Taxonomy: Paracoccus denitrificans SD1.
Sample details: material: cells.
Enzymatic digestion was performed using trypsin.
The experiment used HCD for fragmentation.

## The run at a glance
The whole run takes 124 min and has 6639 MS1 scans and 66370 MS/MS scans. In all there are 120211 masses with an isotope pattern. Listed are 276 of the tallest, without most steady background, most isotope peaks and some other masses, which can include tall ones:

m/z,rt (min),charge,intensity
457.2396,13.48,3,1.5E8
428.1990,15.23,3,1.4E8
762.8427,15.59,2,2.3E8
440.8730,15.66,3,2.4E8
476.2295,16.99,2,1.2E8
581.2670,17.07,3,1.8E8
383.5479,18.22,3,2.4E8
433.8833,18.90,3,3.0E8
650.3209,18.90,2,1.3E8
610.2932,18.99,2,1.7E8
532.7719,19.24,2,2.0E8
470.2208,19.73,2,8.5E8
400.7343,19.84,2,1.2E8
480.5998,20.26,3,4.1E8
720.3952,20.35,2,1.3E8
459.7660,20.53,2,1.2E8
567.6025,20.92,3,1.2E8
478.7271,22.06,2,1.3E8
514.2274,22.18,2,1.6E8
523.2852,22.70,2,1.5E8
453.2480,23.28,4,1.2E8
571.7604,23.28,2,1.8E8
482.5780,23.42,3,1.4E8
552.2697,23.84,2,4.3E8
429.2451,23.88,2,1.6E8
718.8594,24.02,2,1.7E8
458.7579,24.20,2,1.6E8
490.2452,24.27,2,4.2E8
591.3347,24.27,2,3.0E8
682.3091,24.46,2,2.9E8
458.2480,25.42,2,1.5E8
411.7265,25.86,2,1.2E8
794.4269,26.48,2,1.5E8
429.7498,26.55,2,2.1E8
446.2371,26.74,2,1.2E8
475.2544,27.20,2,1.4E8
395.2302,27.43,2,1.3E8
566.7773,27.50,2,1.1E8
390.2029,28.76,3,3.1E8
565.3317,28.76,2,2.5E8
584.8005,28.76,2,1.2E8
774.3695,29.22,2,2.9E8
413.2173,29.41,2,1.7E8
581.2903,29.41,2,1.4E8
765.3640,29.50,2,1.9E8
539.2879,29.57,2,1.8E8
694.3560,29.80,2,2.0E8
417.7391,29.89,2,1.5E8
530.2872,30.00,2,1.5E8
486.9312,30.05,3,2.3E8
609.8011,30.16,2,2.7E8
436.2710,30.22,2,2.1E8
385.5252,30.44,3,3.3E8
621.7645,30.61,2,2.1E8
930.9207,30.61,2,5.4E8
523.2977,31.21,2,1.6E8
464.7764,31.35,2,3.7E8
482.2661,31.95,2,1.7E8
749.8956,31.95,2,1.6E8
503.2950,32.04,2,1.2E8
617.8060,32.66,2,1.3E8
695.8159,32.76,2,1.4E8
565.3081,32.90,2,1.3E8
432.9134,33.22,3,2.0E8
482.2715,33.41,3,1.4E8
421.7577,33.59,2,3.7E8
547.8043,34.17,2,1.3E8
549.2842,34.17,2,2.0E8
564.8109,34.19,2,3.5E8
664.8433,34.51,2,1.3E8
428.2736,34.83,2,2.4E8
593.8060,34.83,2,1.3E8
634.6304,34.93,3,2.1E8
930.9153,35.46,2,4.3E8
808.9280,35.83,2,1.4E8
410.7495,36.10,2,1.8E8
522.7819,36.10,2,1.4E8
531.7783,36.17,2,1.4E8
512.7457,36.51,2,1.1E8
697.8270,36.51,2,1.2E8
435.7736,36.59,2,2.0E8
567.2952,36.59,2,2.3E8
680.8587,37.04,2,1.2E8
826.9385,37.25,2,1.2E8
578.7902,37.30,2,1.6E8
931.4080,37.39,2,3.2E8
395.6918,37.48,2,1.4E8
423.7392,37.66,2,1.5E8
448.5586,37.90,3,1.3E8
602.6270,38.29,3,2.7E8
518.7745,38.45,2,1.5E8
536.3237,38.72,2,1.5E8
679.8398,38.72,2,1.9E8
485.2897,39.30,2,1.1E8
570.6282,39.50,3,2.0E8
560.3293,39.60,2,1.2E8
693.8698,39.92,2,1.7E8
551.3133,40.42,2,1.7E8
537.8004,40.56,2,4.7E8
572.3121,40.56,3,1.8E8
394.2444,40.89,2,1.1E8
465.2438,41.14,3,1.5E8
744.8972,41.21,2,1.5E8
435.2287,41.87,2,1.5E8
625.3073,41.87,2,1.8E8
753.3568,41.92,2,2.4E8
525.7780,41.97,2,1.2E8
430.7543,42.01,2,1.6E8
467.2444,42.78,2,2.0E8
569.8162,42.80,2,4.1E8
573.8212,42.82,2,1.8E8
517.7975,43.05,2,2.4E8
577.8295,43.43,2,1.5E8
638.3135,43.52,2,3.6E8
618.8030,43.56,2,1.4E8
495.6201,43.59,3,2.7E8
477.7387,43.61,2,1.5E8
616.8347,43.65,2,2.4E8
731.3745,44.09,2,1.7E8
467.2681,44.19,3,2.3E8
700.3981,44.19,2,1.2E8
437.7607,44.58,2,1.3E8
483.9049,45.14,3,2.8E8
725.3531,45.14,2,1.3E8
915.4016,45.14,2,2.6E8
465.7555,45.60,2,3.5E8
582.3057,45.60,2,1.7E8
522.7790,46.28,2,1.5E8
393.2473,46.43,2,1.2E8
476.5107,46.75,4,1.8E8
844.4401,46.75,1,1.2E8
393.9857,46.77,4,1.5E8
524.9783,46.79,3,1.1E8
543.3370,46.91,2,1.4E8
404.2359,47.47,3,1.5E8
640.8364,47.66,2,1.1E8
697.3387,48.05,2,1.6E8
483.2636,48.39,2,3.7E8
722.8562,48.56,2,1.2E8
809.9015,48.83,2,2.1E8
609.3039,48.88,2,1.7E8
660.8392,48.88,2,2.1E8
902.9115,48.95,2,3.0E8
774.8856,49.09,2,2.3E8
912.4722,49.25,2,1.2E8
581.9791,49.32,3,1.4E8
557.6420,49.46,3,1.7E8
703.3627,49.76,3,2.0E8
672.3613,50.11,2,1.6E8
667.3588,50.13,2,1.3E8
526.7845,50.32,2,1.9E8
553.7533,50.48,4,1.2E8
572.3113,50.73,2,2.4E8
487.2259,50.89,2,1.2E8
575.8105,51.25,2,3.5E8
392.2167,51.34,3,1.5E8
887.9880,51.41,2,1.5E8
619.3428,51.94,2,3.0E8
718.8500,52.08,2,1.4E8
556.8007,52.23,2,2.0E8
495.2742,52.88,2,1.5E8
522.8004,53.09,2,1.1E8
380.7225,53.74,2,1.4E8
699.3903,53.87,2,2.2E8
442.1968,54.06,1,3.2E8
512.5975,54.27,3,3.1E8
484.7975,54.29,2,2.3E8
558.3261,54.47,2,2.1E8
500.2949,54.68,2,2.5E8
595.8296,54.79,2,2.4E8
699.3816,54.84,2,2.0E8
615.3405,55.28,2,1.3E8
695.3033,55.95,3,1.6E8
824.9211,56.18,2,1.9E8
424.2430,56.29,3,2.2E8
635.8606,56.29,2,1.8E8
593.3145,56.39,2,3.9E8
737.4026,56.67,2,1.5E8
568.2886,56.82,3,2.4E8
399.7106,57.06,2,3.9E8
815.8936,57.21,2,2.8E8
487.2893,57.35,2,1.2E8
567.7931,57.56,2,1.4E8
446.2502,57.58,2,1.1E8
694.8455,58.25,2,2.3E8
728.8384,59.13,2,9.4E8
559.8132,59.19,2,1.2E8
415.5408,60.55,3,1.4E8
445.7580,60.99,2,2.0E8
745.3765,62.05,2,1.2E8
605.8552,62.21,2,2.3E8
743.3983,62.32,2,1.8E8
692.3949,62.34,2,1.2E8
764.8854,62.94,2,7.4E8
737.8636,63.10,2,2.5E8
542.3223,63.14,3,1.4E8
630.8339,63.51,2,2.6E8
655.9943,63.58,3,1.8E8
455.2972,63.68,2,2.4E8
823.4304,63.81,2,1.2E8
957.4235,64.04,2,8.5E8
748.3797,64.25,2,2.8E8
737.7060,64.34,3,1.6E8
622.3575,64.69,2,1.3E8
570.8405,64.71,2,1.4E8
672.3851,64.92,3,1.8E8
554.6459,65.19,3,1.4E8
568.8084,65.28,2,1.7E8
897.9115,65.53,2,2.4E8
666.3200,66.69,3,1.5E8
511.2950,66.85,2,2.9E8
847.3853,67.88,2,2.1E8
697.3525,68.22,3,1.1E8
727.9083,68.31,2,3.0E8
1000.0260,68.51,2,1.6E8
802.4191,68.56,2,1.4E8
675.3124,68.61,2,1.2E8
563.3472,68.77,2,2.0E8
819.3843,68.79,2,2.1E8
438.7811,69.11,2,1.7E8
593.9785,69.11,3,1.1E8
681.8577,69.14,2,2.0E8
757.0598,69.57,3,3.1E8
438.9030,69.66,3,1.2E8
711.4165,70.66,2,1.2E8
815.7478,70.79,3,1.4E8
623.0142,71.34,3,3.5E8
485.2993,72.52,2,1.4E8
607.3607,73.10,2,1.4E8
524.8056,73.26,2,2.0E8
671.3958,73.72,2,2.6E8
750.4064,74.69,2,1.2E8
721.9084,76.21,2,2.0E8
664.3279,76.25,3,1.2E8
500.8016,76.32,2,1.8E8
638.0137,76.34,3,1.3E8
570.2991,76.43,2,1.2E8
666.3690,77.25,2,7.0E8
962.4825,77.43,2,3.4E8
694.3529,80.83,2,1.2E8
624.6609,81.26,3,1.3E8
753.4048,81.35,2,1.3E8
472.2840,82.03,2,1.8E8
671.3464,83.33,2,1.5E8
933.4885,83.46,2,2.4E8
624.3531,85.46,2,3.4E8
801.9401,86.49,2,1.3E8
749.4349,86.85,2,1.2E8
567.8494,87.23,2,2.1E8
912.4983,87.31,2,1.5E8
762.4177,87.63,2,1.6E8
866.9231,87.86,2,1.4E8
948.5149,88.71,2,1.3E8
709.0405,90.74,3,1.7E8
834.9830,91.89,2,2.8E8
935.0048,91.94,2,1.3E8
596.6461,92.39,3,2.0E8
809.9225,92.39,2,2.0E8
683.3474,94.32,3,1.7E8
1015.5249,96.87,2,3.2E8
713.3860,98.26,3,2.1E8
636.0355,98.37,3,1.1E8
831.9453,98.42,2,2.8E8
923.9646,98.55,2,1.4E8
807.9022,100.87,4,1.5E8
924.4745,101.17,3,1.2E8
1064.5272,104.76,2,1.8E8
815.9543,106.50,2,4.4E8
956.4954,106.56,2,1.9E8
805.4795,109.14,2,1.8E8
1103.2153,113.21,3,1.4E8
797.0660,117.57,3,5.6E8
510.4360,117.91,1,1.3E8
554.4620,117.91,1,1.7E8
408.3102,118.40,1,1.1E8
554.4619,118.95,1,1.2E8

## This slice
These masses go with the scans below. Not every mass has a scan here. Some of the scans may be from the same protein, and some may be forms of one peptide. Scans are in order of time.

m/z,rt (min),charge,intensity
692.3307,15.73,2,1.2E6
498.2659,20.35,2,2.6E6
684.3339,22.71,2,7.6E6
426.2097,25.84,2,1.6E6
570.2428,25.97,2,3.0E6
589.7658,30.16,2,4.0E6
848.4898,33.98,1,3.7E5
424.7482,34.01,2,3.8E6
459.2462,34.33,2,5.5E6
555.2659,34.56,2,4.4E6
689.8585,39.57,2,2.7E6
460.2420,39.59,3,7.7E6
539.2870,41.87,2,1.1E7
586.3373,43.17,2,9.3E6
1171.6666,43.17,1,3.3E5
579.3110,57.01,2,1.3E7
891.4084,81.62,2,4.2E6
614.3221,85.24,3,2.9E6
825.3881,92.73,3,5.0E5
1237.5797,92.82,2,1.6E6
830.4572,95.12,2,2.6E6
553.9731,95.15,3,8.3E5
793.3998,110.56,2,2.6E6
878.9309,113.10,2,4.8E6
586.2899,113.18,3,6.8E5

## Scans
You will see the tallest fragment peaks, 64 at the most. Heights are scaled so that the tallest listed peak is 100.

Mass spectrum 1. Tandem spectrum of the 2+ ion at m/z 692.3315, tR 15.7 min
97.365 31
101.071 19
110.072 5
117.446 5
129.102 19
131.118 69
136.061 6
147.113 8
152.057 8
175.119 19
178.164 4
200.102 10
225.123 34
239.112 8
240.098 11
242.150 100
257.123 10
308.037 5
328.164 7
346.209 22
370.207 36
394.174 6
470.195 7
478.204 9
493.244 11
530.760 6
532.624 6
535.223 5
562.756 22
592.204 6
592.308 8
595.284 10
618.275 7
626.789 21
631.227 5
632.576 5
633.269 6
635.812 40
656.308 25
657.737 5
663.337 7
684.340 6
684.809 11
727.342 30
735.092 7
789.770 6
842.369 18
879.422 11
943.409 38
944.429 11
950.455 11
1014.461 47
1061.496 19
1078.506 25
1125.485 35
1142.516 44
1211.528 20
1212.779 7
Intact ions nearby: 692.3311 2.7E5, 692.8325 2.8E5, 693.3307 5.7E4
Proposed sequence: IQQATDAYM[Oxidation]AQK
Estimated confidence: near certain
Peak annotations: 101.071 = immonium Q, 129.102 = y1-H2O, 147.113 = y1, 200.102 = QA internal, 225.123 = b2-NH3, 242.150 = b2, 257.123 = QQ internal, 328.164 = QQA internal, 346.209 = y3, 370.207 = b3, 493.244 = y4, 562.756 = y10-H2O²⁺, 592.308 = y5-CH4SO, 626.789 = y11-H2O²⁺, 656.308 = y5, 727.342 = y6, 842.369 = y7, 879.422 = y8-CH4SO, 943.409 = y8, 950.455 = y9-CH4SO, 1014.461 = y9, 1125.485 = y10-NH3, 1142.516 = y10

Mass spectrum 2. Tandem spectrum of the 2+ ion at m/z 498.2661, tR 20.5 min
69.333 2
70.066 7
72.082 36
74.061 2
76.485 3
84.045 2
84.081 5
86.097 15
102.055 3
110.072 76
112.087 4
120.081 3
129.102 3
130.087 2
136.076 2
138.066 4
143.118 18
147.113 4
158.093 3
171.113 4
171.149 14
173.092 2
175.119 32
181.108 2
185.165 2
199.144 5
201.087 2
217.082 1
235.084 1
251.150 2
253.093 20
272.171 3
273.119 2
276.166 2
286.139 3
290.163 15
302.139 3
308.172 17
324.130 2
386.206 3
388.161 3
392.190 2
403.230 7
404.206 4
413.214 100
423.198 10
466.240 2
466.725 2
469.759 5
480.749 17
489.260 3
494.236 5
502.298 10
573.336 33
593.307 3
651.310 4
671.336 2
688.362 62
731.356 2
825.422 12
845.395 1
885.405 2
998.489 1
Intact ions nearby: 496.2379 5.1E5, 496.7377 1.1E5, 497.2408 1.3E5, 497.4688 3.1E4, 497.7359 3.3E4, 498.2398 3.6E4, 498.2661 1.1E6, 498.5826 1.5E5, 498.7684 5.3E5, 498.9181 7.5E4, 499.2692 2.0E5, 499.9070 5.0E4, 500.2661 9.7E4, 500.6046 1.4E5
Proposed sequence: GLHDAVIDR
Estimated confidence: near certain
Peak annotations: 72.082 = immonium V, 86.097 = immonium L/I, 110.072 = immonium H, 112.087 = immonium R-NH3, 143.118 = a2, 158.093 = y1-NH3, 171.113 = b2, 175.119 = y1, 251.150 = LH internal, 253.093 = HD internal, 273.119 = y2-NH3, 286.139 = DAV internal, 290.163 = b3-H2O, 308.172 = b3, 324.130 = HDA internal, 386.206 = y3-NH3, 403.230 = y3, 404.206 = y7-H2O²⁺, 413.214 = y7²⁺, 423.198 = b4, 466.240 = a5, 469.759 = y8²⁺, 489.260 = parent-H2O²⁺, 494.236 = b5, 502.298 = y4, 573.336 = y5, 593.307 = b6, 671.336 = y6-NH3, 688.362 = y6, 825.422 = y7

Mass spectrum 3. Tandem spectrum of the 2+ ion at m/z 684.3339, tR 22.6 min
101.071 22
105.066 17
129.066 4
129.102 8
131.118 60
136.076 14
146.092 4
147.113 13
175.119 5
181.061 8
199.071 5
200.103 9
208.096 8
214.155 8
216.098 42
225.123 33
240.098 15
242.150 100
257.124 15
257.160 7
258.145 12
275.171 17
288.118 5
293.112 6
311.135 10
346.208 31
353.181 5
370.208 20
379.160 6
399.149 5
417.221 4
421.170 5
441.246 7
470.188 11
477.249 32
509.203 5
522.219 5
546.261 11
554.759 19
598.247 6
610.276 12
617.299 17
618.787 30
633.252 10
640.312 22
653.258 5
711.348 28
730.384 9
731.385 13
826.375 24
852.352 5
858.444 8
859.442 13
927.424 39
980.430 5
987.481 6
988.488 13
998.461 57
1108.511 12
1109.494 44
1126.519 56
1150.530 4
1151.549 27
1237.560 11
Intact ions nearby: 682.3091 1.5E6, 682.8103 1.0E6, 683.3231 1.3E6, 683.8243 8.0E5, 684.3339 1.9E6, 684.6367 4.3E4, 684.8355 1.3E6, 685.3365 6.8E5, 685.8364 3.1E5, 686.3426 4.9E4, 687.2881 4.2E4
Relative to scan 1, this peptide measures about 16.00 Da lighter. Recurring here: that scan's b2, b3, y1 and y3. Shifted by that mass: scan 1's y4 to 477.249, y5 to 640.312, y6 to 711.348, y7 to 826.375, y8 to 927.424.
Proposed sequence: IQQATDAYMAQK
Estimated confidence: near certain
Peak annotations: 101.071 = immonium Q, 129.102 = y1-H2O, 136.076 = immonium Y, 147.113 = y1, 200.103 = QA internal, 214.155 = a2, 225.123 = b2-NH3, 242.150 = b2, 257.124 = QQ internal, 257.160 = y2-H2O, 258.145 = y2-NH3, 275.171 = y2, 288.118 = ATD internal, 346.208 = y3, 353.181 = b3-NH3, 370.208 = b3, 441.246 = b4, 477.249 = y4, 554.759 = y10-H2O²⁺, 618.787 = y11-H2O²⁺, 640.312 = y5, 711.348 = y6, 826.375 = y7, 927.424 = y8, 998.461 = y9, 1108.511 = y10-H2O, 1109.494 = y10-NH3, 1126.519 = y10, 1237.560 = y11-NH3

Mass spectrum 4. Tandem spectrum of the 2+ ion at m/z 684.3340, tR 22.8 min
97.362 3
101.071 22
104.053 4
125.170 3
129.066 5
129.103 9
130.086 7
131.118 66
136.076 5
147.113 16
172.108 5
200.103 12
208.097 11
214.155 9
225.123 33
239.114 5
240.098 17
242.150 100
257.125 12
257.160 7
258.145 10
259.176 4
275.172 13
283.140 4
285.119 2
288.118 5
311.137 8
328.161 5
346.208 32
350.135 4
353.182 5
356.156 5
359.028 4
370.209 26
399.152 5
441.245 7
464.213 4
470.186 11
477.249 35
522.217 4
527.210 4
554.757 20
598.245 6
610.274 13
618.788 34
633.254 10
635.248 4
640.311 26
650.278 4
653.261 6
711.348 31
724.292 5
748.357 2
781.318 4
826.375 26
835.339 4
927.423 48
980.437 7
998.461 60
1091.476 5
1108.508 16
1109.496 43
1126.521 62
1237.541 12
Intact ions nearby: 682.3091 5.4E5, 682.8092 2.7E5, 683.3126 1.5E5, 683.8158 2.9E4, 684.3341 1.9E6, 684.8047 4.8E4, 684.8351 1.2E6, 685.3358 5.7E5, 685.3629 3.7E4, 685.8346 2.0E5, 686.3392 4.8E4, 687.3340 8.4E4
Same precursor as scan 3 and at about the same time. Recurring here: scan 3's y3, y4, y5, y6, y7, y8, y9 and y10.
Proposed sequence: IQQATDAYMAQK
Estimated confidence: near certain
Peak annotations: 101.071 = immonium Q, 104.053 = immonium M, 129.103 = y1-H2O, 130.086 = y1-NH3, 136.076 = immonium Y, 147.113 = y1, 172.108 = QA-CO internal, 200.103 = QA internal, 214.155 = a2, 225.123 = b2-NH3, 242.150 = b2, 257.125 = QQ internal, 257.160 = y2-H2O, 258.145 = y2-NH3, 275.172 = y2, 288.118 = ATD internal, 328.161 = QQA internal, 346.208 = y3, 350.135 = DAY internal, 353.182 = b3-NH3, 370.209 = b3, 441.245 = b4, 464.213 = y8²⁺, 477.249 = y4, 554.757 = y10-H2O²⁺, 618.788 = y11-H2O²⁺, 640.311 = y5, 711.348 = y6, 826.375 = y7, 927.423 = y8, 998.461 = y9, 1108.508 = y10-H2O, 1109.496 = y10-NH3, 1126.521 = y10, 1237.541 = y11-NH3

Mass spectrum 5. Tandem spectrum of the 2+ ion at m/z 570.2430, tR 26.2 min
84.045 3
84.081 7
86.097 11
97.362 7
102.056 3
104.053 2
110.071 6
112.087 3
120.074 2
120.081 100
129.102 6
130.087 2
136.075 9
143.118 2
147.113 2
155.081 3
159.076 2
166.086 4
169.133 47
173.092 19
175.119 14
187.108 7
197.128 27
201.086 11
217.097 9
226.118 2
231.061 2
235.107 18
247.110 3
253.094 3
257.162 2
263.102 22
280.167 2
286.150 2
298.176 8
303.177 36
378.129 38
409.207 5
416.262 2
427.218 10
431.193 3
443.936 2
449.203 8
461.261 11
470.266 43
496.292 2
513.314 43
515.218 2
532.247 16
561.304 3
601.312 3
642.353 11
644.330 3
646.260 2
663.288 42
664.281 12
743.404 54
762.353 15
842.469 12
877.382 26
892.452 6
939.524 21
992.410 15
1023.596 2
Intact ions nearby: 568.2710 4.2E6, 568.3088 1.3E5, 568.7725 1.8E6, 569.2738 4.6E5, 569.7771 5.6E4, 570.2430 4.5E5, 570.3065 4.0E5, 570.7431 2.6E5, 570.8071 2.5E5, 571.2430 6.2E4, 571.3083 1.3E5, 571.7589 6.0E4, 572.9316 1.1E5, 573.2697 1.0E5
Proposed sequence: FDDVMNDQR
Estimated confidence: near certain
Peak annotations: 84.045 = immonium Q-NH3, 104.053 = immonium M, 112.087 = immonium R-NH3, 120.081 = immonium F, 175.119 = y1, 231.061 = DD internal, 235.107 = a2, 263.102 = b2, 286.150 = y2-NH3, 303.177 = y2, 378.129 = b3, 515.218 = y4-NH3, 532.247 = y4, 646.260 = y5-NH3, 663.288 = y5, 762.353 = y6, 877.382 = y7, 992.410 = y8
Apparently also in the isolation window: AEPVTEPGAIR, charge 2, m/z 570.31; its peaks: 201.086 = b2, 416.262 = y4, 513.314 = y5, 642.353 = y6, 743.404 = y7, 842.469 = y8, 939.524 = y9

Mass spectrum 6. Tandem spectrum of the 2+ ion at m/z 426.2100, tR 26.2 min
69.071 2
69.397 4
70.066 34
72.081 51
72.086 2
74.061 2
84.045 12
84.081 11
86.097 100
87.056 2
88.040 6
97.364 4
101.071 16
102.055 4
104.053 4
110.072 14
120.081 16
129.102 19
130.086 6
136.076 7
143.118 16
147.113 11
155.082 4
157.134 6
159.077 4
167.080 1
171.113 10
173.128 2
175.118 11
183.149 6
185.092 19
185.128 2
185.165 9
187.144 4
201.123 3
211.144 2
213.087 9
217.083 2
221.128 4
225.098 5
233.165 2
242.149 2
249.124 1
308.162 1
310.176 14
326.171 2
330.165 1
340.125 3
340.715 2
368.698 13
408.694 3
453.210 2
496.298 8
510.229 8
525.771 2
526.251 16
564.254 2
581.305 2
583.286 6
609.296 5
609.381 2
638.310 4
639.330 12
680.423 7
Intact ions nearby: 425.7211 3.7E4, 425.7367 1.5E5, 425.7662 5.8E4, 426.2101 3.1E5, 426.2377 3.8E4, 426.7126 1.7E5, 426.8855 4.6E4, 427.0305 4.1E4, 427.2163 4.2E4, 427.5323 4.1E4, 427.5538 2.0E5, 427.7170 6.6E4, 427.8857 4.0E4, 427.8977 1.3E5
Proposed sequence: DPLSEYK
Estimated confidence: near certain
Peak annotations: 70.066 = immonium P, 84.045 = immonium E-H2O, 84.081 = immonium K-NH3, 86.097 = immonium L/I, 88.040 = a1, 102.055 = immonium E, 129.102 = y1-H2O, 130.086 = y1-NH3, 136.076 = immonium Y, 147.113 = y1, 173.128 = LS-CO internal, 183.149 = PL-CO internal, 185.092 = a2, 201.123 = LS internal, 211.144 = PL internal, 213.087 = b2, 217.083 = SE internal, 308.162 = b3-H2O, 310.176 = y2, 326.171 = b3, 330.165 = LSE internal, 368.698 = y6²⁺, 526.251 = y4, 639.330 = y5
Apparently also in the isolation window: AVAIALHR, charge 2, m/z 425.77; its peaks: 171.113 = b2, 175.118 = y1, 242.149 = b3, 496.298 = y4, 609.381 = y5, 680.423 = y6

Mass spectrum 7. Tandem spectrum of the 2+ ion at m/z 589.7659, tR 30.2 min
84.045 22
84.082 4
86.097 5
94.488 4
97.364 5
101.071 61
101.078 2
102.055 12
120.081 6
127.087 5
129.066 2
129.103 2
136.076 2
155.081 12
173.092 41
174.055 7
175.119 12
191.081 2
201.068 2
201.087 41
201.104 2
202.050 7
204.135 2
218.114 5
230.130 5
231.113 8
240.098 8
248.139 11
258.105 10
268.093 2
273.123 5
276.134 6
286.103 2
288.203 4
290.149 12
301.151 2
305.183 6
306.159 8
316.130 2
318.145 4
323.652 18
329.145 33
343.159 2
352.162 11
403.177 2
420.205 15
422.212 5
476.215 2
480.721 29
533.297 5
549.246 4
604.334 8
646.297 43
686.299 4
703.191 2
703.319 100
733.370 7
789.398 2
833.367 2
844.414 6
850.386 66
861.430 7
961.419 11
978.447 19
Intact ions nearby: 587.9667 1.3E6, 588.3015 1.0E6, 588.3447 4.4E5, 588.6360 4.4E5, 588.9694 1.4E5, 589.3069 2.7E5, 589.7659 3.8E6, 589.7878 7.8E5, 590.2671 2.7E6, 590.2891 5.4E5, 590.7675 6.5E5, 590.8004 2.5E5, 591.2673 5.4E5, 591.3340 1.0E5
Proposed sequence: AEQFGPENMR
Estimated confidence: near certain
Peak annotations: 84.045 = immonium E-H2O, 101.071 = immonium Q, 102.055 = immonium E, 120.081 = immonium F, 127.087 = GP-CO internal, 155.081 = GP internal, 173.092 = a2, 175.119 = y1, 201.087 = b2, 248.139 = QF-CO internal, 276.134 = QF internal, 301.151 = a3, 306.159 = y2, 323.652 = y5²⁺, 329.145 = b3, 343.159 = y6-H2O²⁺, 352.162 = y6²⁺, 403.177 = y3-NH3, 420.205 = y3, 476.215 = b4, 480.721 = y8-H2O²⁺, 549.246 = y4, 646.297 = y5, 686.299 = y6-NH3, 703.319 = y6, 833.367 = y7-NH3, 850.386 = y7, 961.419 = y8-NH3, 978.447 = y8

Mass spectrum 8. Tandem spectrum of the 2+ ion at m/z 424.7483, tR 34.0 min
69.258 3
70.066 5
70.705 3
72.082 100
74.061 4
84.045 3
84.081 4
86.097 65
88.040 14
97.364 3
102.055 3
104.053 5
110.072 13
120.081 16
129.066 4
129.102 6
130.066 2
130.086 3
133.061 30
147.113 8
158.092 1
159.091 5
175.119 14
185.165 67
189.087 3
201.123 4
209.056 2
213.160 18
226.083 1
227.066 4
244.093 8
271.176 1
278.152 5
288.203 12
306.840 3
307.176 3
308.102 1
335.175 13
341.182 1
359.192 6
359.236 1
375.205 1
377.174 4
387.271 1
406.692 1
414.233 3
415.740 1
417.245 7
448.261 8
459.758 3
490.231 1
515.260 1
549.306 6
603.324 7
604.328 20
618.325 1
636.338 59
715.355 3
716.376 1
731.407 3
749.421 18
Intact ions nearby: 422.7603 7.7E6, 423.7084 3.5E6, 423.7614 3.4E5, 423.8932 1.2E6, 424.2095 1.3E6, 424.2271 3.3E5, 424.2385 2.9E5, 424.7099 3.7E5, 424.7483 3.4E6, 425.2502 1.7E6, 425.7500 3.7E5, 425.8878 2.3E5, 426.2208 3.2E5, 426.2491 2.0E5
Proposed sequence: VLSTLGMK
Estimated confidence: near certain
Peak annotations: 72.082 = immonium V, 74.061 = immonium T, 84.081 = immonium K-NH3, 86.097 = immonium L/I, 104.053 = immonium M, 129.102 = y1-H2O, 130.086 = y1-NH3, 147.113 = y1, 185.165 = a2, 189.087 = ST internal, 201.123 = LS internal, 213.160 = b2, 278.152 = y2, 335.175 = y3, 359.192 = STLG internal, 415.740 = parent-H2O²⁺, 448.261 = y4, 549.306 = y5, 618.325 = y6-H2O, 636.338 = y6, 731.407 = y7-H2O, 749.421 = y7

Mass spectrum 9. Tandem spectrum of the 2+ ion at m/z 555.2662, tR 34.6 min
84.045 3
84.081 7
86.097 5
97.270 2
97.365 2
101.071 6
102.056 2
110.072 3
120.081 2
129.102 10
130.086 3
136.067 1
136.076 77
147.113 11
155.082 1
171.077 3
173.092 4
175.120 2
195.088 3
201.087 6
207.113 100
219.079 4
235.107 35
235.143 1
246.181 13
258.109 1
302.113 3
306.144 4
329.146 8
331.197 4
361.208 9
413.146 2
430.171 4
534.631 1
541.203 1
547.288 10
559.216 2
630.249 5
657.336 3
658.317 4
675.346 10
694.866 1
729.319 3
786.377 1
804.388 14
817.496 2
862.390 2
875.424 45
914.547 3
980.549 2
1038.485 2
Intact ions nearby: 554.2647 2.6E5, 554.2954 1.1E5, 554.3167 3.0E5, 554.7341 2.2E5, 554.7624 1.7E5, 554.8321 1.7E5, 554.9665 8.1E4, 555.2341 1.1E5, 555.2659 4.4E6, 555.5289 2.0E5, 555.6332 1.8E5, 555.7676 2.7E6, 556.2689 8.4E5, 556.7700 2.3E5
Proposed sequence: AYAEQWDVK
Estimated confidence: near certain
Peak annotations: 84.045 = immonium E-H2O, 84.081 = immonium K-NH3, 101.071 = immonium Q, 102.056 = immonium E, 129.102 = y1-H2O, 130.086 = y1-NH3, 136.076 = immonium Y, 147.113 = y1, 173.092 = AE-CO internal, 201.087 = AE internal, 207.113 = a2, 235.107 = b2, 246.181 = y2, 258.109 = EQ internal, 302.113 = WD internal, 306.144 = b3, 329.146 = AEQ internal, 361.208 = y3, 430.171 = QWD internal, 547.288 = y4, 559.216 = EQWD internal, 657.336 = y5-H2O, 658.317 = y5-NH3, 675.346 = y5, 786.377 = y6-H2O, 804.388 = y6, 875.424 = y7, 1038.485 = y8

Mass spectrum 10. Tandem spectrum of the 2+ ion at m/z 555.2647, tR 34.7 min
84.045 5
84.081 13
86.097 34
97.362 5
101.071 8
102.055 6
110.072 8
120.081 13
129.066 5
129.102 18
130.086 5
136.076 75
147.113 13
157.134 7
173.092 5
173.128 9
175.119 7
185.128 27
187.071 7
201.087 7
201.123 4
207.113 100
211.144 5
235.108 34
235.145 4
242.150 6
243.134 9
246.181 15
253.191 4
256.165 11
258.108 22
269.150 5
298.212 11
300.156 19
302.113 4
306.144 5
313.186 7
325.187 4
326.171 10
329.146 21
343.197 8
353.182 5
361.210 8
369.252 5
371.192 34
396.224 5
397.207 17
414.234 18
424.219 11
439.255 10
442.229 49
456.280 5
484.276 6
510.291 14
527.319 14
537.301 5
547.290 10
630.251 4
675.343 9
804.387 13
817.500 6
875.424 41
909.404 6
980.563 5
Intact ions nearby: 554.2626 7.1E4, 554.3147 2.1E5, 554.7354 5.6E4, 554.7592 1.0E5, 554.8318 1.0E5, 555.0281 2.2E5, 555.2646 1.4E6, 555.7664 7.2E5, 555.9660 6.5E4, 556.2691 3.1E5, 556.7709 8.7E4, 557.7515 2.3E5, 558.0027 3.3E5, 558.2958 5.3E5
The same precursor as scan 9 and at about the same time. Recurring here: that scan's b3, y1, y2, y3, y4, y5, y6 and y7.
Proposed sequence: AYAEQWDVK
Estimated confidence: near certain
Peak annotations: 84.045 = immonium E-H2O, 84.081 = immonium K-NH3, 101.071 = immonium Q, 102.055 = immonium E, 129.102 = y1-H2O, 130.086 = y1-NH3, 136.076 = immonium Y, 147.113 = y1, 207.113 = a2, 235.108 = b2, 246.181 = y2, 306.144 = b3, 329.146 = AEQ internal, 343.197 = y3-H2O, 361.210 = y3, 547.290 = y4, 675.343 = y5, 804.387 = y6, 875.424 = y7

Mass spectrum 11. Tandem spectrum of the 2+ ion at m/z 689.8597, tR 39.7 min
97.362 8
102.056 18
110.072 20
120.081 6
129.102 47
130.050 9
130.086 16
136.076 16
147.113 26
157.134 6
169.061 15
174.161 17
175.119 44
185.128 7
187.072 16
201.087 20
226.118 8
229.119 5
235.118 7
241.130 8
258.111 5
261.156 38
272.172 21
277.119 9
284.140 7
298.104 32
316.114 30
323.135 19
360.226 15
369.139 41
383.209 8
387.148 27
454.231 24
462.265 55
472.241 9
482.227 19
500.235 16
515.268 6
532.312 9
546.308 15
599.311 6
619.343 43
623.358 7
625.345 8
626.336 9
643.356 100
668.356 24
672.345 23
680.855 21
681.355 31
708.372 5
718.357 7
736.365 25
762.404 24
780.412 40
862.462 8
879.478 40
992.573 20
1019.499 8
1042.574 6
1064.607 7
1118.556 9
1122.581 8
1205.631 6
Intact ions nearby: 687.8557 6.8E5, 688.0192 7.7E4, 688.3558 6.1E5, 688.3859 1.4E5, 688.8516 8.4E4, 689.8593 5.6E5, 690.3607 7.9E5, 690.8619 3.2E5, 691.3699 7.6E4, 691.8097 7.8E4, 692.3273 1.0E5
Proposed sequence: EGEAIVHPWVNK
Estimated confidence: near certain
Peak annotations: 102.056 = a1, 110.072 = immonium H, 129.102 = y1-H2O, 130.086 = y1-NH3, 147.113 = y1, 157.134 = AI-CO internal, 169.061 = b2-H2O, 185.128 = AI internal, 187.072 = b2, 201.087 = EA internal, 235.118 = HP internal, 261.156 = y2, 284.140 = PW internal, 298.104 = b3-H2O, 316.114 = b3, 360.226 = y3, 369.139 = b4-H2O, 383.209 = PWV internal, 387.148 = b4, 472.241 = a5, 482.227 = b5-H2O, 500.235 = b5, 532.312 = y9²⁺, 546.308 = y4, 599.311 = b6, 625.345 = y11²⁺, 626.336 = y5-NH3, 643.356 = y5, 680.855 = parent-H2O²⁺, 681.355 = parent-NH3²⁺, 708.372 = a7, 718.357 = b7-H2O, 736.365 = b7, 780.412 = y6, 862.462 = y7-NH3, 879.478 = y7, 992.573 = y8, 1019.499 = b9, 1118.556 = b10

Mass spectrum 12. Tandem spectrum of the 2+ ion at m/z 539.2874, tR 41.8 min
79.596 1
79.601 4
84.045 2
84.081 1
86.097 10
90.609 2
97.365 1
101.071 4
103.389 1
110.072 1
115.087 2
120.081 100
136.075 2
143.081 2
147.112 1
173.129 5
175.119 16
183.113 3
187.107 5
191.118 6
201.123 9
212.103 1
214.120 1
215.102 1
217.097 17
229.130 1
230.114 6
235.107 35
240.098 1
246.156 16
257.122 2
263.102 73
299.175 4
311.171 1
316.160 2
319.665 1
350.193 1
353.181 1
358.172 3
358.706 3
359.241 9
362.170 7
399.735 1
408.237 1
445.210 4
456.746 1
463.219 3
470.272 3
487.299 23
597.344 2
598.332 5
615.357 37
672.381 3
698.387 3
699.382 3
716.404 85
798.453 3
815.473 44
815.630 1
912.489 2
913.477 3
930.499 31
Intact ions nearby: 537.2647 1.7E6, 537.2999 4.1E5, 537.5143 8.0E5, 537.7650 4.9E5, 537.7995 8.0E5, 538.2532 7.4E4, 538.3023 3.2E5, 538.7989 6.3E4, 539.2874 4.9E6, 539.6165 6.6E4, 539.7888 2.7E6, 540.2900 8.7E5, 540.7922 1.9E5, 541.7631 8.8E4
Proposed sequence: FDVTQQLAR
Estimated confidence: near certain
Peak annotations: 84.045 = immonium Q-NH3, 86.097 = immonium L/I, 101.071 = immonium Q, 120.081 = immonium F, 173.129 = VT-CO internal, 175.119 = y1, 183.113 = VT-H2O internal, 187.107 = DV-CO internal, 201.123 = VT internal, 212.103 = TQ-H2O internal, 215.102 = DV internal, 229.130 = y2-NH3, 230.114 = TQ internal, 235.107 = a2, 246.156 = y2, 257.122 = QQ internal, 263.102 = b2, 350.193 = y6-NH3²⁺, 358.172 = TQQ internal, 358.706 = y6²⁺, 359.241 = y3, 362.170 = b3, 408.237 = y7²⁺, 445.210 = b4-H2O, 456.746 = y8-H2O²⁺, 463.219 = b4, 470.272 = y4-NH3, 487.299 = y4, 598.332 = y5-NH3, 615.357 = y5, 698.387 = y6-H2O, 699.382 = y6-NH3, 716.404 = y6, 798.453 = y7-NH3, 815.473 = y7, 912.489 = y8-H2O, 913.477 = y8-NH3, 930.499 = y8

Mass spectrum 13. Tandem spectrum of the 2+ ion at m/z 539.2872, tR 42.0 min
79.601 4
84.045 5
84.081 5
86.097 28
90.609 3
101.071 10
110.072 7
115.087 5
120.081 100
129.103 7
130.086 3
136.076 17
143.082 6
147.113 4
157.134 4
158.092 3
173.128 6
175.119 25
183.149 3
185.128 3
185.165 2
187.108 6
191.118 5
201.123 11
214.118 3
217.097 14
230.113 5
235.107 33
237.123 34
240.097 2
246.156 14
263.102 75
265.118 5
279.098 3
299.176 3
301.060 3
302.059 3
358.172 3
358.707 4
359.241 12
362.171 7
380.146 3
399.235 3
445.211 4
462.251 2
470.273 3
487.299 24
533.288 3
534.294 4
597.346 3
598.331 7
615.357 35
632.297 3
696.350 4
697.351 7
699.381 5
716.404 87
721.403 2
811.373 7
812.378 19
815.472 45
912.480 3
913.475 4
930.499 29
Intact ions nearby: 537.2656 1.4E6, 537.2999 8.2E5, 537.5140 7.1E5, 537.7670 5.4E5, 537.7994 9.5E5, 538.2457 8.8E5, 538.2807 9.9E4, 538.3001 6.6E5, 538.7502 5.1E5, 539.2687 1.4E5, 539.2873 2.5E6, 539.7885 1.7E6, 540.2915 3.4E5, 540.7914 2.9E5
Same precursor as scan 12 and at about the same time. The peaks in common include scan 12's y2, y3, y4, y5, y6, y6²⁺, y7 and y8.
Proposed sequence: FDVTQQLAR
Estimated confidence: near certain
Peak annotations: 84.045 = immonium Q-NH3, 86.097 = immonium L/I, 101.071 = immonium Q, 120.081 = immonium F, 157.134 = LA-CO internal, 158.092 = y1-NH3, 173.128 = VT-CO internal, 175.119 = y1, 185.128 = LA internal, 201.123 = VT internal, 230.113 = TQ internal, 235.107 = a2, 246.156 = y2, 263.102 = b2, 358.172 = TQQ internal, 358.707 = y6²⁺, 359.241 = y3, 362.171 = b3, 399.235 = y7-H2O²⁺, 445.211 = b4-H2O, 470.273 = y4-NH3, 487.299 = y4, 598.331 = y5-NH3, 615.357 = y5, 699.381 = y6-NH3, 716.404 = y6, 815.472 = y7, 913.475 = y8-NH3, 930.499 = y8

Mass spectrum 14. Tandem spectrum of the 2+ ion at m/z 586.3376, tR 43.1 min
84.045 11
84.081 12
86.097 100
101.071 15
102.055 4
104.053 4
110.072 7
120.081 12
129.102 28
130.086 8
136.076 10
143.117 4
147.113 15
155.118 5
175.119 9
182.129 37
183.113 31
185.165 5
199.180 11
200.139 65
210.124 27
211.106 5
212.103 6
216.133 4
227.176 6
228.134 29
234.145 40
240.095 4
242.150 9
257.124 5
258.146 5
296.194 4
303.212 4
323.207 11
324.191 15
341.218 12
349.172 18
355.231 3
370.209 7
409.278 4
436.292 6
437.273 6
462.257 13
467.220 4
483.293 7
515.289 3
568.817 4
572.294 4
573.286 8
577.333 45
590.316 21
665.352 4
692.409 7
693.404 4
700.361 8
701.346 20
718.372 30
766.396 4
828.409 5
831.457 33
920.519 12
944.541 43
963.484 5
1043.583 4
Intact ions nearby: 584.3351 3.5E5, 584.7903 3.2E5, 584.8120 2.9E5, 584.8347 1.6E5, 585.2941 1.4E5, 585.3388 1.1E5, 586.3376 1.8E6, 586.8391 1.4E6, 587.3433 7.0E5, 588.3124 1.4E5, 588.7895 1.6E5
Proposed sequence: QVLLQQIDSK
Estimated confidence: near certain
Peak annotations: 84.045 = immonium Q-NH3, 84.081 = immonium K-NH3, 86.097 = immonium L/I, 101.071 = a1, 129.102 = y1-H2O, 130.086 = y1-NH3, 147.113 = y1, 199.180 = LL-CO internal, 200.139 = a2, 210.124 = b2-H2O, 211.106 = b2-NH3, 216.133 = y2-H2O, 227.176 = LL internal, 228.134 = b2, 234.145 = y2, 242.150 = LQ internal, 257.124 = QQ internal, 323.207 = b3-H2O, 324.191 = b3-NH3, 341.218 = b3, 349.172 = y3, 355.231 = LLQ internal, 370.209 = LQQ internal, 436.292 = b4-H2O, 437.273 = b4-NH3, 462.257 = y4, 483.293 = LLQQ internal, 573.286 = y5-NH3, 577.333 = parent-H2O²⁺, 590.316 = y5, 692.409 = b6-H2O, 700.361 = y6-H2O, 701.346 = y6-NH3, 718.372 = y6, 831.457 = y7, 920.519 = b8-H2O, 944.541 = y8

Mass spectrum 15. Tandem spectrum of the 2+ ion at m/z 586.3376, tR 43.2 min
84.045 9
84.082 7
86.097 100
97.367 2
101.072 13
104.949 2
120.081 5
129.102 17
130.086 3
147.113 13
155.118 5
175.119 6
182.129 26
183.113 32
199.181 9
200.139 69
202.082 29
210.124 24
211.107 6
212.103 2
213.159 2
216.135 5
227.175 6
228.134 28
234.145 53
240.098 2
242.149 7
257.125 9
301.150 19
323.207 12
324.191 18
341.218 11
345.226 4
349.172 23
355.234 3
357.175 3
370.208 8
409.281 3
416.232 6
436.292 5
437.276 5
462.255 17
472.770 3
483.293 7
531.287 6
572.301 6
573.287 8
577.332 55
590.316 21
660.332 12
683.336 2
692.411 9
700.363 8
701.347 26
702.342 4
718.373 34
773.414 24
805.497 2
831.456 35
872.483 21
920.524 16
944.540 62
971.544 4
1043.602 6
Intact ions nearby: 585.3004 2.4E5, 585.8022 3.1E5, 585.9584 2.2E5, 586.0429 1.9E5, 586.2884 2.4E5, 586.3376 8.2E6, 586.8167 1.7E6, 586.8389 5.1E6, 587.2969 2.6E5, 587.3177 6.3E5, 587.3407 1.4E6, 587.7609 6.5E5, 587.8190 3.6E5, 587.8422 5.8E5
The same precursor as scan 14 and at about the same time. The peaks in common include that scan's y1, y2, y3, y4, y5, y6, y7 and y8.
Proposed sequence: QVLLQQIDSK
Estimated confidence: near certain
Peak annotations: 84.045 = immonium Q-NH3, 84.082 = immonium K-NH3, 86.097 = immonium L/I, 101.072 = a1, 129.102 = y1-H2O, 130.086 = y1-NH3, 147.113 = y1, 199.181 = LL-CO internal, 200.139 = a2, 210.124 = b2-H2O, 211.107 = b2-NH3, 213.159 = VL internal, 216.135 = y2-H2O, 227.175 = LL internal, 228.134 = b2, 234.145 = y2, 242.149 = LQ internal, 257.125 = QQ internal, 323.207 = b3-H2O, 324.191 = b3-NH3, 341.218 = b3, 349.172 = y3, 355.234 = LLQ internal, 357.175 = QID internal, 370.208 = LQQ internal, 416.232 = y7²⁺, 436.292 = b4-H2O, 437.276 = b4-NH3, 462.255 = y4, 472.770 = y8²⁺, 483.293 = LLQQ internal, 572.301 = y5-H2O, 573.287 = y5-NH3, 577.332 = parent-H2O²⁺, 590.316 = y5, 692.411 = b6-H2O, 700.363 = y6-H2O, 701.347 = y6-NH3, 718.373 = y6, 805.497 = b7-H2O, 831.456 = y7, 920.524 = b8-H2O, 944.540 = y8, 1043.602 = y9
Apparently also in the isolation window: SNVVIEADLGR, charge 2, m/z 586.82; its peaks: 175.119 = y1, 202.082 = b2, 301.150 = b3, 345.226 = y3, 531.287 = y5, 660.332 = y6, 773.414 = y7, 872.483 = y8

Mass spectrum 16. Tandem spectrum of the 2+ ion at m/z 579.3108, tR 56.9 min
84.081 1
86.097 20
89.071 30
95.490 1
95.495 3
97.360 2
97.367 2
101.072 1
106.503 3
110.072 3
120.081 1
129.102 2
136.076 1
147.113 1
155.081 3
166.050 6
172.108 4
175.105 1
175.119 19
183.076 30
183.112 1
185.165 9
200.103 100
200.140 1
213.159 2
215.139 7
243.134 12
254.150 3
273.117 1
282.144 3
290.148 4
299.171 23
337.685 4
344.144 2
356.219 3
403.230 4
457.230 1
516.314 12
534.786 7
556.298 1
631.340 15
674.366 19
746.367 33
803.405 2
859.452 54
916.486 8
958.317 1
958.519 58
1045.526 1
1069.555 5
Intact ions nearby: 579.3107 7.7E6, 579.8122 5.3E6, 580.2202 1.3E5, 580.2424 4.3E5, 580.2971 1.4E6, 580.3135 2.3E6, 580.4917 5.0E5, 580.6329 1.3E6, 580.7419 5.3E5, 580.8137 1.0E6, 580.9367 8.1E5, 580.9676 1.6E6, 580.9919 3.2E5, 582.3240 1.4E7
Proposed sequence: AQVIDDLIDR
Estimated confidence: near certain
Peak annotations: 86.097 = immonium L/I, 101.072 = immonium Q, 172.108 = a2, 175.119 = y1, 183.076 = b2-NH3, 185.165 = VI-CO internal, 200.103 = b2, 213.159 = VI internal, 273.117 = y2-NH3, 282.144 = b3-NH3, 290.148 = y2, 299.171 = b3, 344.144 = IDD internal, 403.230 = y3, 457.230 = IDDL internal, 516.314 = y4, 534.786 = y9-H2O²⁺, 631.340 = y5, 746.367 = y6, 859.452 = y7, 958.519 = y8, 1069.555 = y9-NH3

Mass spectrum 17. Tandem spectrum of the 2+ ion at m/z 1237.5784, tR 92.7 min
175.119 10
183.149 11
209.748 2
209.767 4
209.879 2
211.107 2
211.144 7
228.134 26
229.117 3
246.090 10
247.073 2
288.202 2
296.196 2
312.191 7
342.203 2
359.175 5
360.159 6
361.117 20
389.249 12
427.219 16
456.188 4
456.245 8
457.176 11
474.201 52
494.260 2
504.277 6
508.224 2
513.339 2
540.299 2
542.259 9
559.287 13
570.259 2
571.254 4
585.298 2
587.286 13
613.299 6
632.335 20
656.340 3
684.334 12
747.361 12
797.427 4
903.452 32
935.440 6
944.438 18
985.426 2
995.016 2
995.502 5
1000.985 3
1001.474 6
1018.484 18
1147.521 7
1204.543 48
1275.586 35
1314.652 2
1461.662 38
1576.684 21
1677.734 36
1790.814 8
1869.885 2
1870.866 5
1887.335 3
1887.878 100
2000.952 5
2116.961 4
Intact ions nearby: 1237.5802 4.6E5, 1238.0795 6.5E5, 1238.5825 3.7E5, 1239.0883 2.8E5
Proposed sequence: LNMDLPITDWAGEDGVDQDTIR
Estimated confidence: near certain
Peak annotations: 175.119 = y1, 183.149 = LP-CO internal, 211.107 = b2-NH3, 211.144 = LP internal, 228.134 = b2, 229.117 = DL internal, 246.090 = NM internal, 247.073 = MD internal, 288.202 = y2, 312.191 = PIT internal, 359.175 = b3, 360.159 = MDL internal, 361.117 = NMD internal, 389.249 = y3, 427.219 = PITD internal, 456.188 = b4-H2O, 457.176 = b4-NH3, 474.201 = b4, 504.277 = y4, 559.287 = a5, 570.259 = b5-NH3, 587.286 = b5, 613.299 = PITDW internal, 632.335 = y5, 656.340 = a6, 684.334 = b6, 747.361 = y6, 797.427 = b7, 903.452 = y8, 935.440 = y17-H2O²⁺, 944.438 = y17²⁺, 1000.985 = y18²⁺, 1018.484 = y9, 1147.521 = y10, 1204.543 = y11, 1275.586 = y12, 1461.662 = y13, 1576.684 = y14, 1677.734 = y15, 1790.814 = y16, 1887.878 = y17, 2000.952 = y18

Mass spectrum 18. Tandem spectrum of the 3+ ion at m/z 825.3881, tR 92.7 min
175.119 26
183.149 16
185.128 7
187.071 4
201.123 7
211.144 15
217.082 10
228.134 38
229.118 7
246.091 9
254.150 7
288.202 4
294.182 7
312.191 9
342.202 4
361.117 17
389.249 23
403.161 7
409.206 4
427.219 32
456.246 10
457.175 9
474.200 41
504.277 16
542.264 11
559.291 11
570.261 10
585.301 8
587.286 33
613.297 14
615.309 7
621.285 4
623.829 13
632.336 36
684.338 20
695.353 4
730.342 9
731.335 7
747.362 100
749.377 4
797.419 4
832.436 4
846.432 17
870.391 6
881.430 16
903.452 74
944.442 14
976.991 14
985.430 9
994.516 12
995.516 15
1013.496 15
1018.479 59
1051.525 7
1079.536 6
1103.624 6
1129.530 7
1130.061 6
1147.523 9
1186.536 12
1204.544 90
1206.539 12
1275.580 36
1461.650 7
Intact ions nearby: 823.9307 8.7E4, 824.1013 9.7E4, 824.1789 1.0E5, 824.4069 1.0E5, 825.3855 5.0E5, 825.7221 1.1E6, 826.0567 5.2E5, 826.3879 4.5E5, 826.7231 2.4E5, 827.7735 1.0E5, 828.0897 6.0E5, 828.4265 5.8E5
The same neutral mass as scan 17, in a different charge state and at about the same time. Shared peaks include that scan's y6, y8, y9, y10, y11, y12, y13 and y17²⁺.
Proposed sequence: LNMDLPITDWAGEDGVDQDTIR
Estimated confidence: near certain
Peak annotations: 175.119 = y1, 183.149 = LP-CO internal, 187.071 = GE internal, 201.123 = DL-CO internal, 211.144 = LP internal, 217.082 = TD internal, 228.134 = b2, 229.118 = DL internal, 246.091 = NM internal, 288.202 = y2, 294.182 = PIT-H2O internal, 312.191 = PIT internal, 361.117 = NMD internal, 389.249 = y3, 403.161 = TDW internal, 427.219 = PITD internal, 457.175 = b4-NH3, 474.200 = b4, 504.277 = y4, 559.291 = a5, 570.261 = b5-NH3, 587.286 = b5, 613.297 = PITDW internal, 615.309 = y5-NH3, 632.336 = y5, 684.338 = b6, 730.342 = y6-NH3, 731.335 = y13²⁺, 747.362 = y6, 797.419 = b7, 846.432 = y7, 903.452 = y8, 944.442 = y17²⁺, 1013.496 = b9, 1018.479 = y9, 1147.523 = y10, 1186.536 = y11-H2O, 1204.544 = y11, 1275.580 = y12, 1461.650 = y13

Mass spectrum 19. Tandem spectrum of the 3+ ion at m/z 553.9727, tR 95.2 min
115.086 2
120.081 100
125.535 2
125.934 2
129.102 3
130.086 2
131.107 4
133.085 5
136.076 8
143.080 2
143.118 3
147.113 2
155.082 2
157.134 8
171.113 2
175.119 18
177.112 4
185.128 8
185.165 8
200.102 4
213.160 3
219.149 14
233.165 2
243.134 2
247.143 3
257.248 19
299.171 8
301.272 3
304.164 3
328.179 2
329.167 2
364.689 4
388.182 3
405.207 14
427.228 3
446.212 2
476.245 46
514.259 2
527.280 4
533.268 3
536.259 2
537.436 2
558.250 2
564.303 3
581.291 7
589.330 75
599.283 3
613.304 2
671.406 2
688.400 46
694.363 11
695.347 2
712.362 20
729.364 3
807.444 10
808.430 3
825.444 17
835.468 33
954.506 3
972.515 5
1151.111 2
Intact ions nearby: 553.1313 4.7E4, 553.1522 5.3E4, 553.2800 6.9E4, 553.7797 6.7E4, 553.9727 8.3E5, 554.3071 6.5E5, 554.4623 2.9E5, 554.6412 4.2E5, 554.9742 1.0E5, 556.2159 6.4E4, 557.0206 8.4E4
Proposed sequence: QAVLDAGGLFVLATER
Estimated confidence: near certain
Peak annotations: 120.081 = immonium F, 143.118 = AV-CO internal, 157.134 = LA-CO internal, 171.113 = AV internal, 175.119 = y1, 185.128 = LA internal, 185.165 = VL-CO internal, 200.102 = b2, 213.160 = VL internal, 219.149 = FV-CO internal, 247.143 = FV internal, 299.171 = b3, 304.164 = y2, 388.182 = y3-NH3, 405.207 = y3, 476.245 = y4, 527.280 = b5, 581.291 = b6-NH3, 589.330 = y5, 688.400 = y6, 712.362 = b8, 807.444 = b9-H2O, 825.444 = b9, 835.468 = y7, 954.506 = b10-H2O, 972.515 = b10

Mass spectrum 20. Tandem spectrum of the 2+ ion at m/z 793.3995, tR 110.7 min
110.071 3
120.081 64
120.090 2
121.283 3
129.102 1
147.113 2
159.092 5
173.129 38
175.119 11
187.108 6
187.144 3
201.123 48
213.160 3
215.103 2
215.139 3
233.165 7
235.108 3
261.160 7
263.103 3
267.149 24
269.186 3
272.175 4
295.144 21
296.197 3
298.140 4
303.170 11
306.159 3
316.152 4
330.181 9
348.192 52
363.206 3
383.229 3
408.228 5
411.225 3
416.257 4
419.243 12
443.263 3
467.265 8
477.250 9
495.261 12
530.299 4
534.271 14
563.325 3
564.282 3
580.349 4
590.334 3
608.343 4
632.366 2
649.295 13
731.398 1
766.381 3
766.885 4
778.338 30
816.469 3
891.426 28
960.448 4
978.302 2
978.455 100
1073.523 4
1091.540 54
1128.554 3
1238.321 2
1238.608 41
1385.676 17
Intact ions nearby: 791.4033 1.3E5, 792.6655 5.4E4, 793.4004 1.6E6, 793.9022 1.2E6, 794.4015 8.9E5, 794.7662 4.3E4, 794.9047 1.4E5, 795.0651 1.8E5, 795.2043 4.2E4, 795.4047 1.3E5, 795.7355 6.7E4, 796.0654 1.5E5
Proposed sequence: SLFFLSLEDDLMR
Estimated confidence: near certain
Peak annotations: 120.081 = immonium F, 173.129 = a2, 175.119 = y1, 201.123 = b2, 233.165 = LF-CO internal, 261.160 = LF internal, 267.149 = FF-CO internal, 295.144 = FF internal, 306.159 = y2, 330.181 = b3-H2O, 348.192 = b3, 408.228 = LFF internal, 419.243 = y3, 467.265 = a4, 477.250 = b4-H2O, 495.261 = b4, 534.271 = y4, 580.349 = a5, 590.334 = b5-H2O, 608.343 = b5, 649.295 = y5, 778.338 = y6, 891.426 = y7, 960.448 = y8-H2O, 978.455 = y8, 1073.523 = y9-H2O, 1091.540 = y9, 1238.608 = y10, 1385.676 = y11

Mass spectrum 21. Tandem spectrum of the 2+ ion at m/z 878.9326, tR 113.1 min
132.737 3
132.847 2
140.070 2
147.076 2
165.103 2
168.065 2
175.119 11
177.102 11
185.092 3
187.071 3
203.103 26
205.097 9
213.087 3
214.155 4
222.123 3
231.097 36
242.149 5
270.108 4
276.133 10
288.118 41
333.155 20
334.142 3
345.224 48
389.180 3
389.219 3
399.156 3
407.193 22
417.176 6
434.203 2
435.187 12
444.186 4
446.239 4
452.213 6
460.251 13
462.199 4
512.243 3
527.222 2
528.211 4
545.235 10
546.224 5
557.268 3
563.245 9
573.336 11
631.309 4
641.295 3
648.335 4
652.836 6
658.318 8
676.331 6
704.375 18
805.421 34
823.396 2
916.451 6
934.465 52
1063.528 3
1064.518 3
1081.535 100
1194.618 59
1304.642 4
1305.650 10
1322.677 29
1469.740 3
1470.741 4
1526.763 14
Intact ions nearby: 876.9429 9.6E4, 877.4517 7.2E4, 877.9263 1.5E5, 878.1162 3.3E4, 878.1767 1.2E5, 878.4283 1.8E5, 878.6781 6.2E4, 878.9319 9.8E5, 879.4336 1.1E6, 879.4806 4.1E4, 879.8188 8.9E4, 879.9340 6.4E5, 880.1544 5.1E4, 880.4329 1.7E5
Proposed sequence: TEGFQLFETMLDGLR
Estimated confidence: near certain
Peak annotations: 175.119 = y1, 177.102 = GF-CO internal, 187.071 = EG internal, 203.103 = a2, 205.097 = GF internal, 213.087 = b2-H2O, 214.155 = QL-CO internal, 231.097 = b2, 242.149 = QL internal, 270.108 = b3-H2O, 276.133 = FQ internal, 288.118 = b3, 333.155 = GFQ internal, 334.142 = EGF internal, 345.224 = y3, 389.219 = FQL internal, 407.193 = a4, 417.176 = b4-H2O, 435.187 = b4, 446.239 = GFQL internal, 460.251 = y4, 462.199 = EGFQ internal, 545.235 = b5-H2O, 546.224 = b5-NH3, 563.245 = b5, 573.336 = y5, 648.335 = a6, 652.836 = y11-H2O²⁺, 658.318 = b6-H2O, 676.331 = b6, 704.375 = y6, 805.421 = y7, 823.396 = b7, 916.451 = y8-H2O, 934.465 = y8, 1063.528 = y9-H2O, 1081.535 = y9, 1194.618 = y10, 1305.650 = y11-NH3, 1322.677 = y11, 1469.740 = y12, 1470.741 = y12 iso1, 1526.763 = y13

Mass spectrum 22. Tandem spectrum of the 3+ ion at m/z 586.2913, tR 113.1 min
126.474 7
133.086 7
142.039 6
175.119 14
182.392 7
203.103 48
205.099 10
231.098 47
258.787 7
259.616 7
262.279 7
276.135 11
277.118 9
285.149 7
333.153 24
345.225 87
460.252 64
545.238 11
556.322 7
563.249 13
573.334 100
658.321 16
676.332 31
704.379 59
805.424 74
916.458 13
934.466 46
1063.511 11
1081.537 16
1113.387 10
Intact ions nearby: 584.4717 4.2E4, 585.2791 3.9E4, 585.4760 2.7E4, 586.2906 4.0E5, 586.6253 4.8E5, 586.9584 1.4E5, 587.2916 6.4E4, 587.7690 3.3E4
The same neutral mass as scan 21, in a different charge state and at about the same time. Recurring here: scan 21's y1, y3, y4, y5, y6, y7, y8 and y9.
Proposed sequence: TEGFQLFETMLDGLR
Estimated confidence: near certain
Peak annotations: 175.119 = y1, 203.103 = a2, 205.099 = GF internal, 231.098 = b2, 276.135 = FQ internal, 277.118 = FE internal, 345.225 = y3, 460.252 = y4, 545.238 = b5-H2O, 563.249 = b5, 573.334 = y5, 658.321 = b6-H2O, 676.332 = b6, 704.379 = y6, 805.424 = y7, 916.458 = y8-H2O, 934.466 = y8, 1081.537 = y9

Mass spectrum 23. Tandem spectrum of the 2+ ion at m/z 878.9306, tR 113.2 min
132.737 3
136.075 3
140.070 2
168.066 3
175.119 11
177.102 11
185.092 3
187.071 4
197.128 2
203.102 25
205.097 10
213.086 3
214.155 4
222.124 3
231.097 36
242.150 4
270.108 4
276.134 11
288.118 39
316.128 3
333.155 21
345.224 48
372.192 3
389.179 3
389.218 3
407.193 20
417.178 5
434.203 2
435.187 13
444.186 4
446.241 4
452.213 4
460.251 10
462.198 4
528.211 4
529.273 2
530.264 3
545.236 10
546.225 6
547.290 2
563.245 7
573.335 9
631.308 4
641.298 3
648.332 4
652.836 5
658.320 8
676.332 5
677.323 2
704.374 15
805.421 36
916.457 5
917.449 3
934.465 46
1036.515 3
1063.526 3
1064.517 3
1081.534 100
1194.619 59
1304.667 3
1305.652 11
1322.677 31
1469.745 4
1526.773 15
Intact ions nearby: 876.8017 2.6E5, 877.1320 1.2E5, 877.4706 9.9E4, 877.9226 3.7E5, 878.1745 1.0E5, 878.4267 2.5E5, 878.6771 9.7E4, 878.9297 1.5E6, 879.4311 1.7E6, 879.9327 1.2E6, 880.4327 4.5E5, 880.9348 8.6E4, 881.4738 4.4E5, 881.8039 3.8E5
Same precursor as scan 21 and at about the same time. Shared peaks include that scan's y6, y7, y8, y9, y10, y11, y12 and y13.
Proposed sequence: TEGFQLFETMLDGLR
Estimated confidence: near certain
Peak annotations: 175.119 = y1, 177.102 = GF-CO internal, 187.071 = EG internal, 203.102 = a2, 205.097 = GF internal, 213.086 = b2-H2O, 214.155 = QL-CO internal, 231.097 = b2, 242.150 = QL internal, 270.108 = b3-H2O, 276.134 = FQ internal, 288.118 = b3, 333.155 = GFQ internal, 345.224 = y3, 389.218 = FQL internal, 407.193 = a4, 417.178 = b4-H2O, 435.187 = b4, 446.241 = GFQL internal, 460.251 = y4, 462.198 = EGFQ internal, 545.236 = b5-H2O, 563.245 = b5, 573.335 = y5, 648.332 = a6, 652.836 = y11-H2O²⁺, 658.320 = b6-H2O, 676.332 = b6, 704.374 = y6, 805.421 = y7, 916.457 = y8-H2O, 934.465 = y8, 1063.526 = y9-H2O, 1064.517 = y9-NH3, 1081.534 = y9, 1194.619 = y10, 1304.667 = y11-H2O, 1305.652 = y11-NH3, 1322.677 = y11, 1469.745 = y12, 1526.773 = y13

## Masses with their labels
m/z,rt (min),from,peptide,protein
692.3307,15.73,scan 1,IQQATDAYM[Oxidation]AQK,secA
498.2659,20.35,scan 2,GLHDAVIDR,secA
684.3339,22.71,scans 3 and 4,IQQATDAYMAQK,secA
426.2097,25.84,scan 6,DPLSEYK,secA
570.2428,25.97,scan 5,FDDVMNDQR,secA
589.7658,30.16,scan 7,AEQFGPENMR,secA
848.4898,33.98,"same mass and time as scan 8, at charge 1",VLSTLGMK,secA
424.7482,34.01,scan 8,VLSTLGMK,secA
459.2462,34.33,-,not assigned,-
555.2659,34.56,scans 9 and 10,AYAEQWDVK,secA
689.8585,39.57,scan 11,EGEAIVHPWVNK,secA
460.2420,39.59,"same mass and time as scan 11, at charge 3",EGEAIVHPWVNK,secA
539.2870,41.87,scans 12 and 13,FDVTQQLAR,secA
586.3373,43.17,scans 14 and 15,QVLLQQIDSK,secA
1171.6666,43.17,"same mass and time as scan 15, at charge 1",QVLLQQIDSK,secA
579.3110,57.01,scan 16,AQVIDDLIDR,secA
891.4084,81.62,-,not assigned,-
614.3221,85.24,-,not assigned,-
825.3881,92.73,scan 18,LNMDLPITDWAGEDGVDQDTIR,secA
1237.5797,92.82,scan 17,LNMDLPITDWAGEDGVDQDTIR,secA
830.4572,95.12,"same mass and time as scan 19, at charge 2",QAVLDAGGLFVLATER,secA
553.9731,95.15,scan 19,QAVLDAGGLFVLATER,secA
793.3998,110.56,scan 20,SLFFLSLEDDLMR,secA
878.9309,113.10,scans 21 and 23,TEGFQLFETMLDGLR,secA
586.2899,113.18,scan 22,TEGFQLFETMLDGLR,secA

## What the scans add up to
- Scans 1, 2, 3, 4, 5, 6, 7, 8, 9, 10, 11, 12, 13, 14, 15, 16, 17, 18, 19, 20, 21, 22 and 23: 15 peptides of Protein translocase subunit SecA (secA, A1B592). These scans cover residues 541-556, 579-591, 601-620, 643-651, 676-685, 691-730, 733-754, 759-768 and 792-822 of its 901 residues.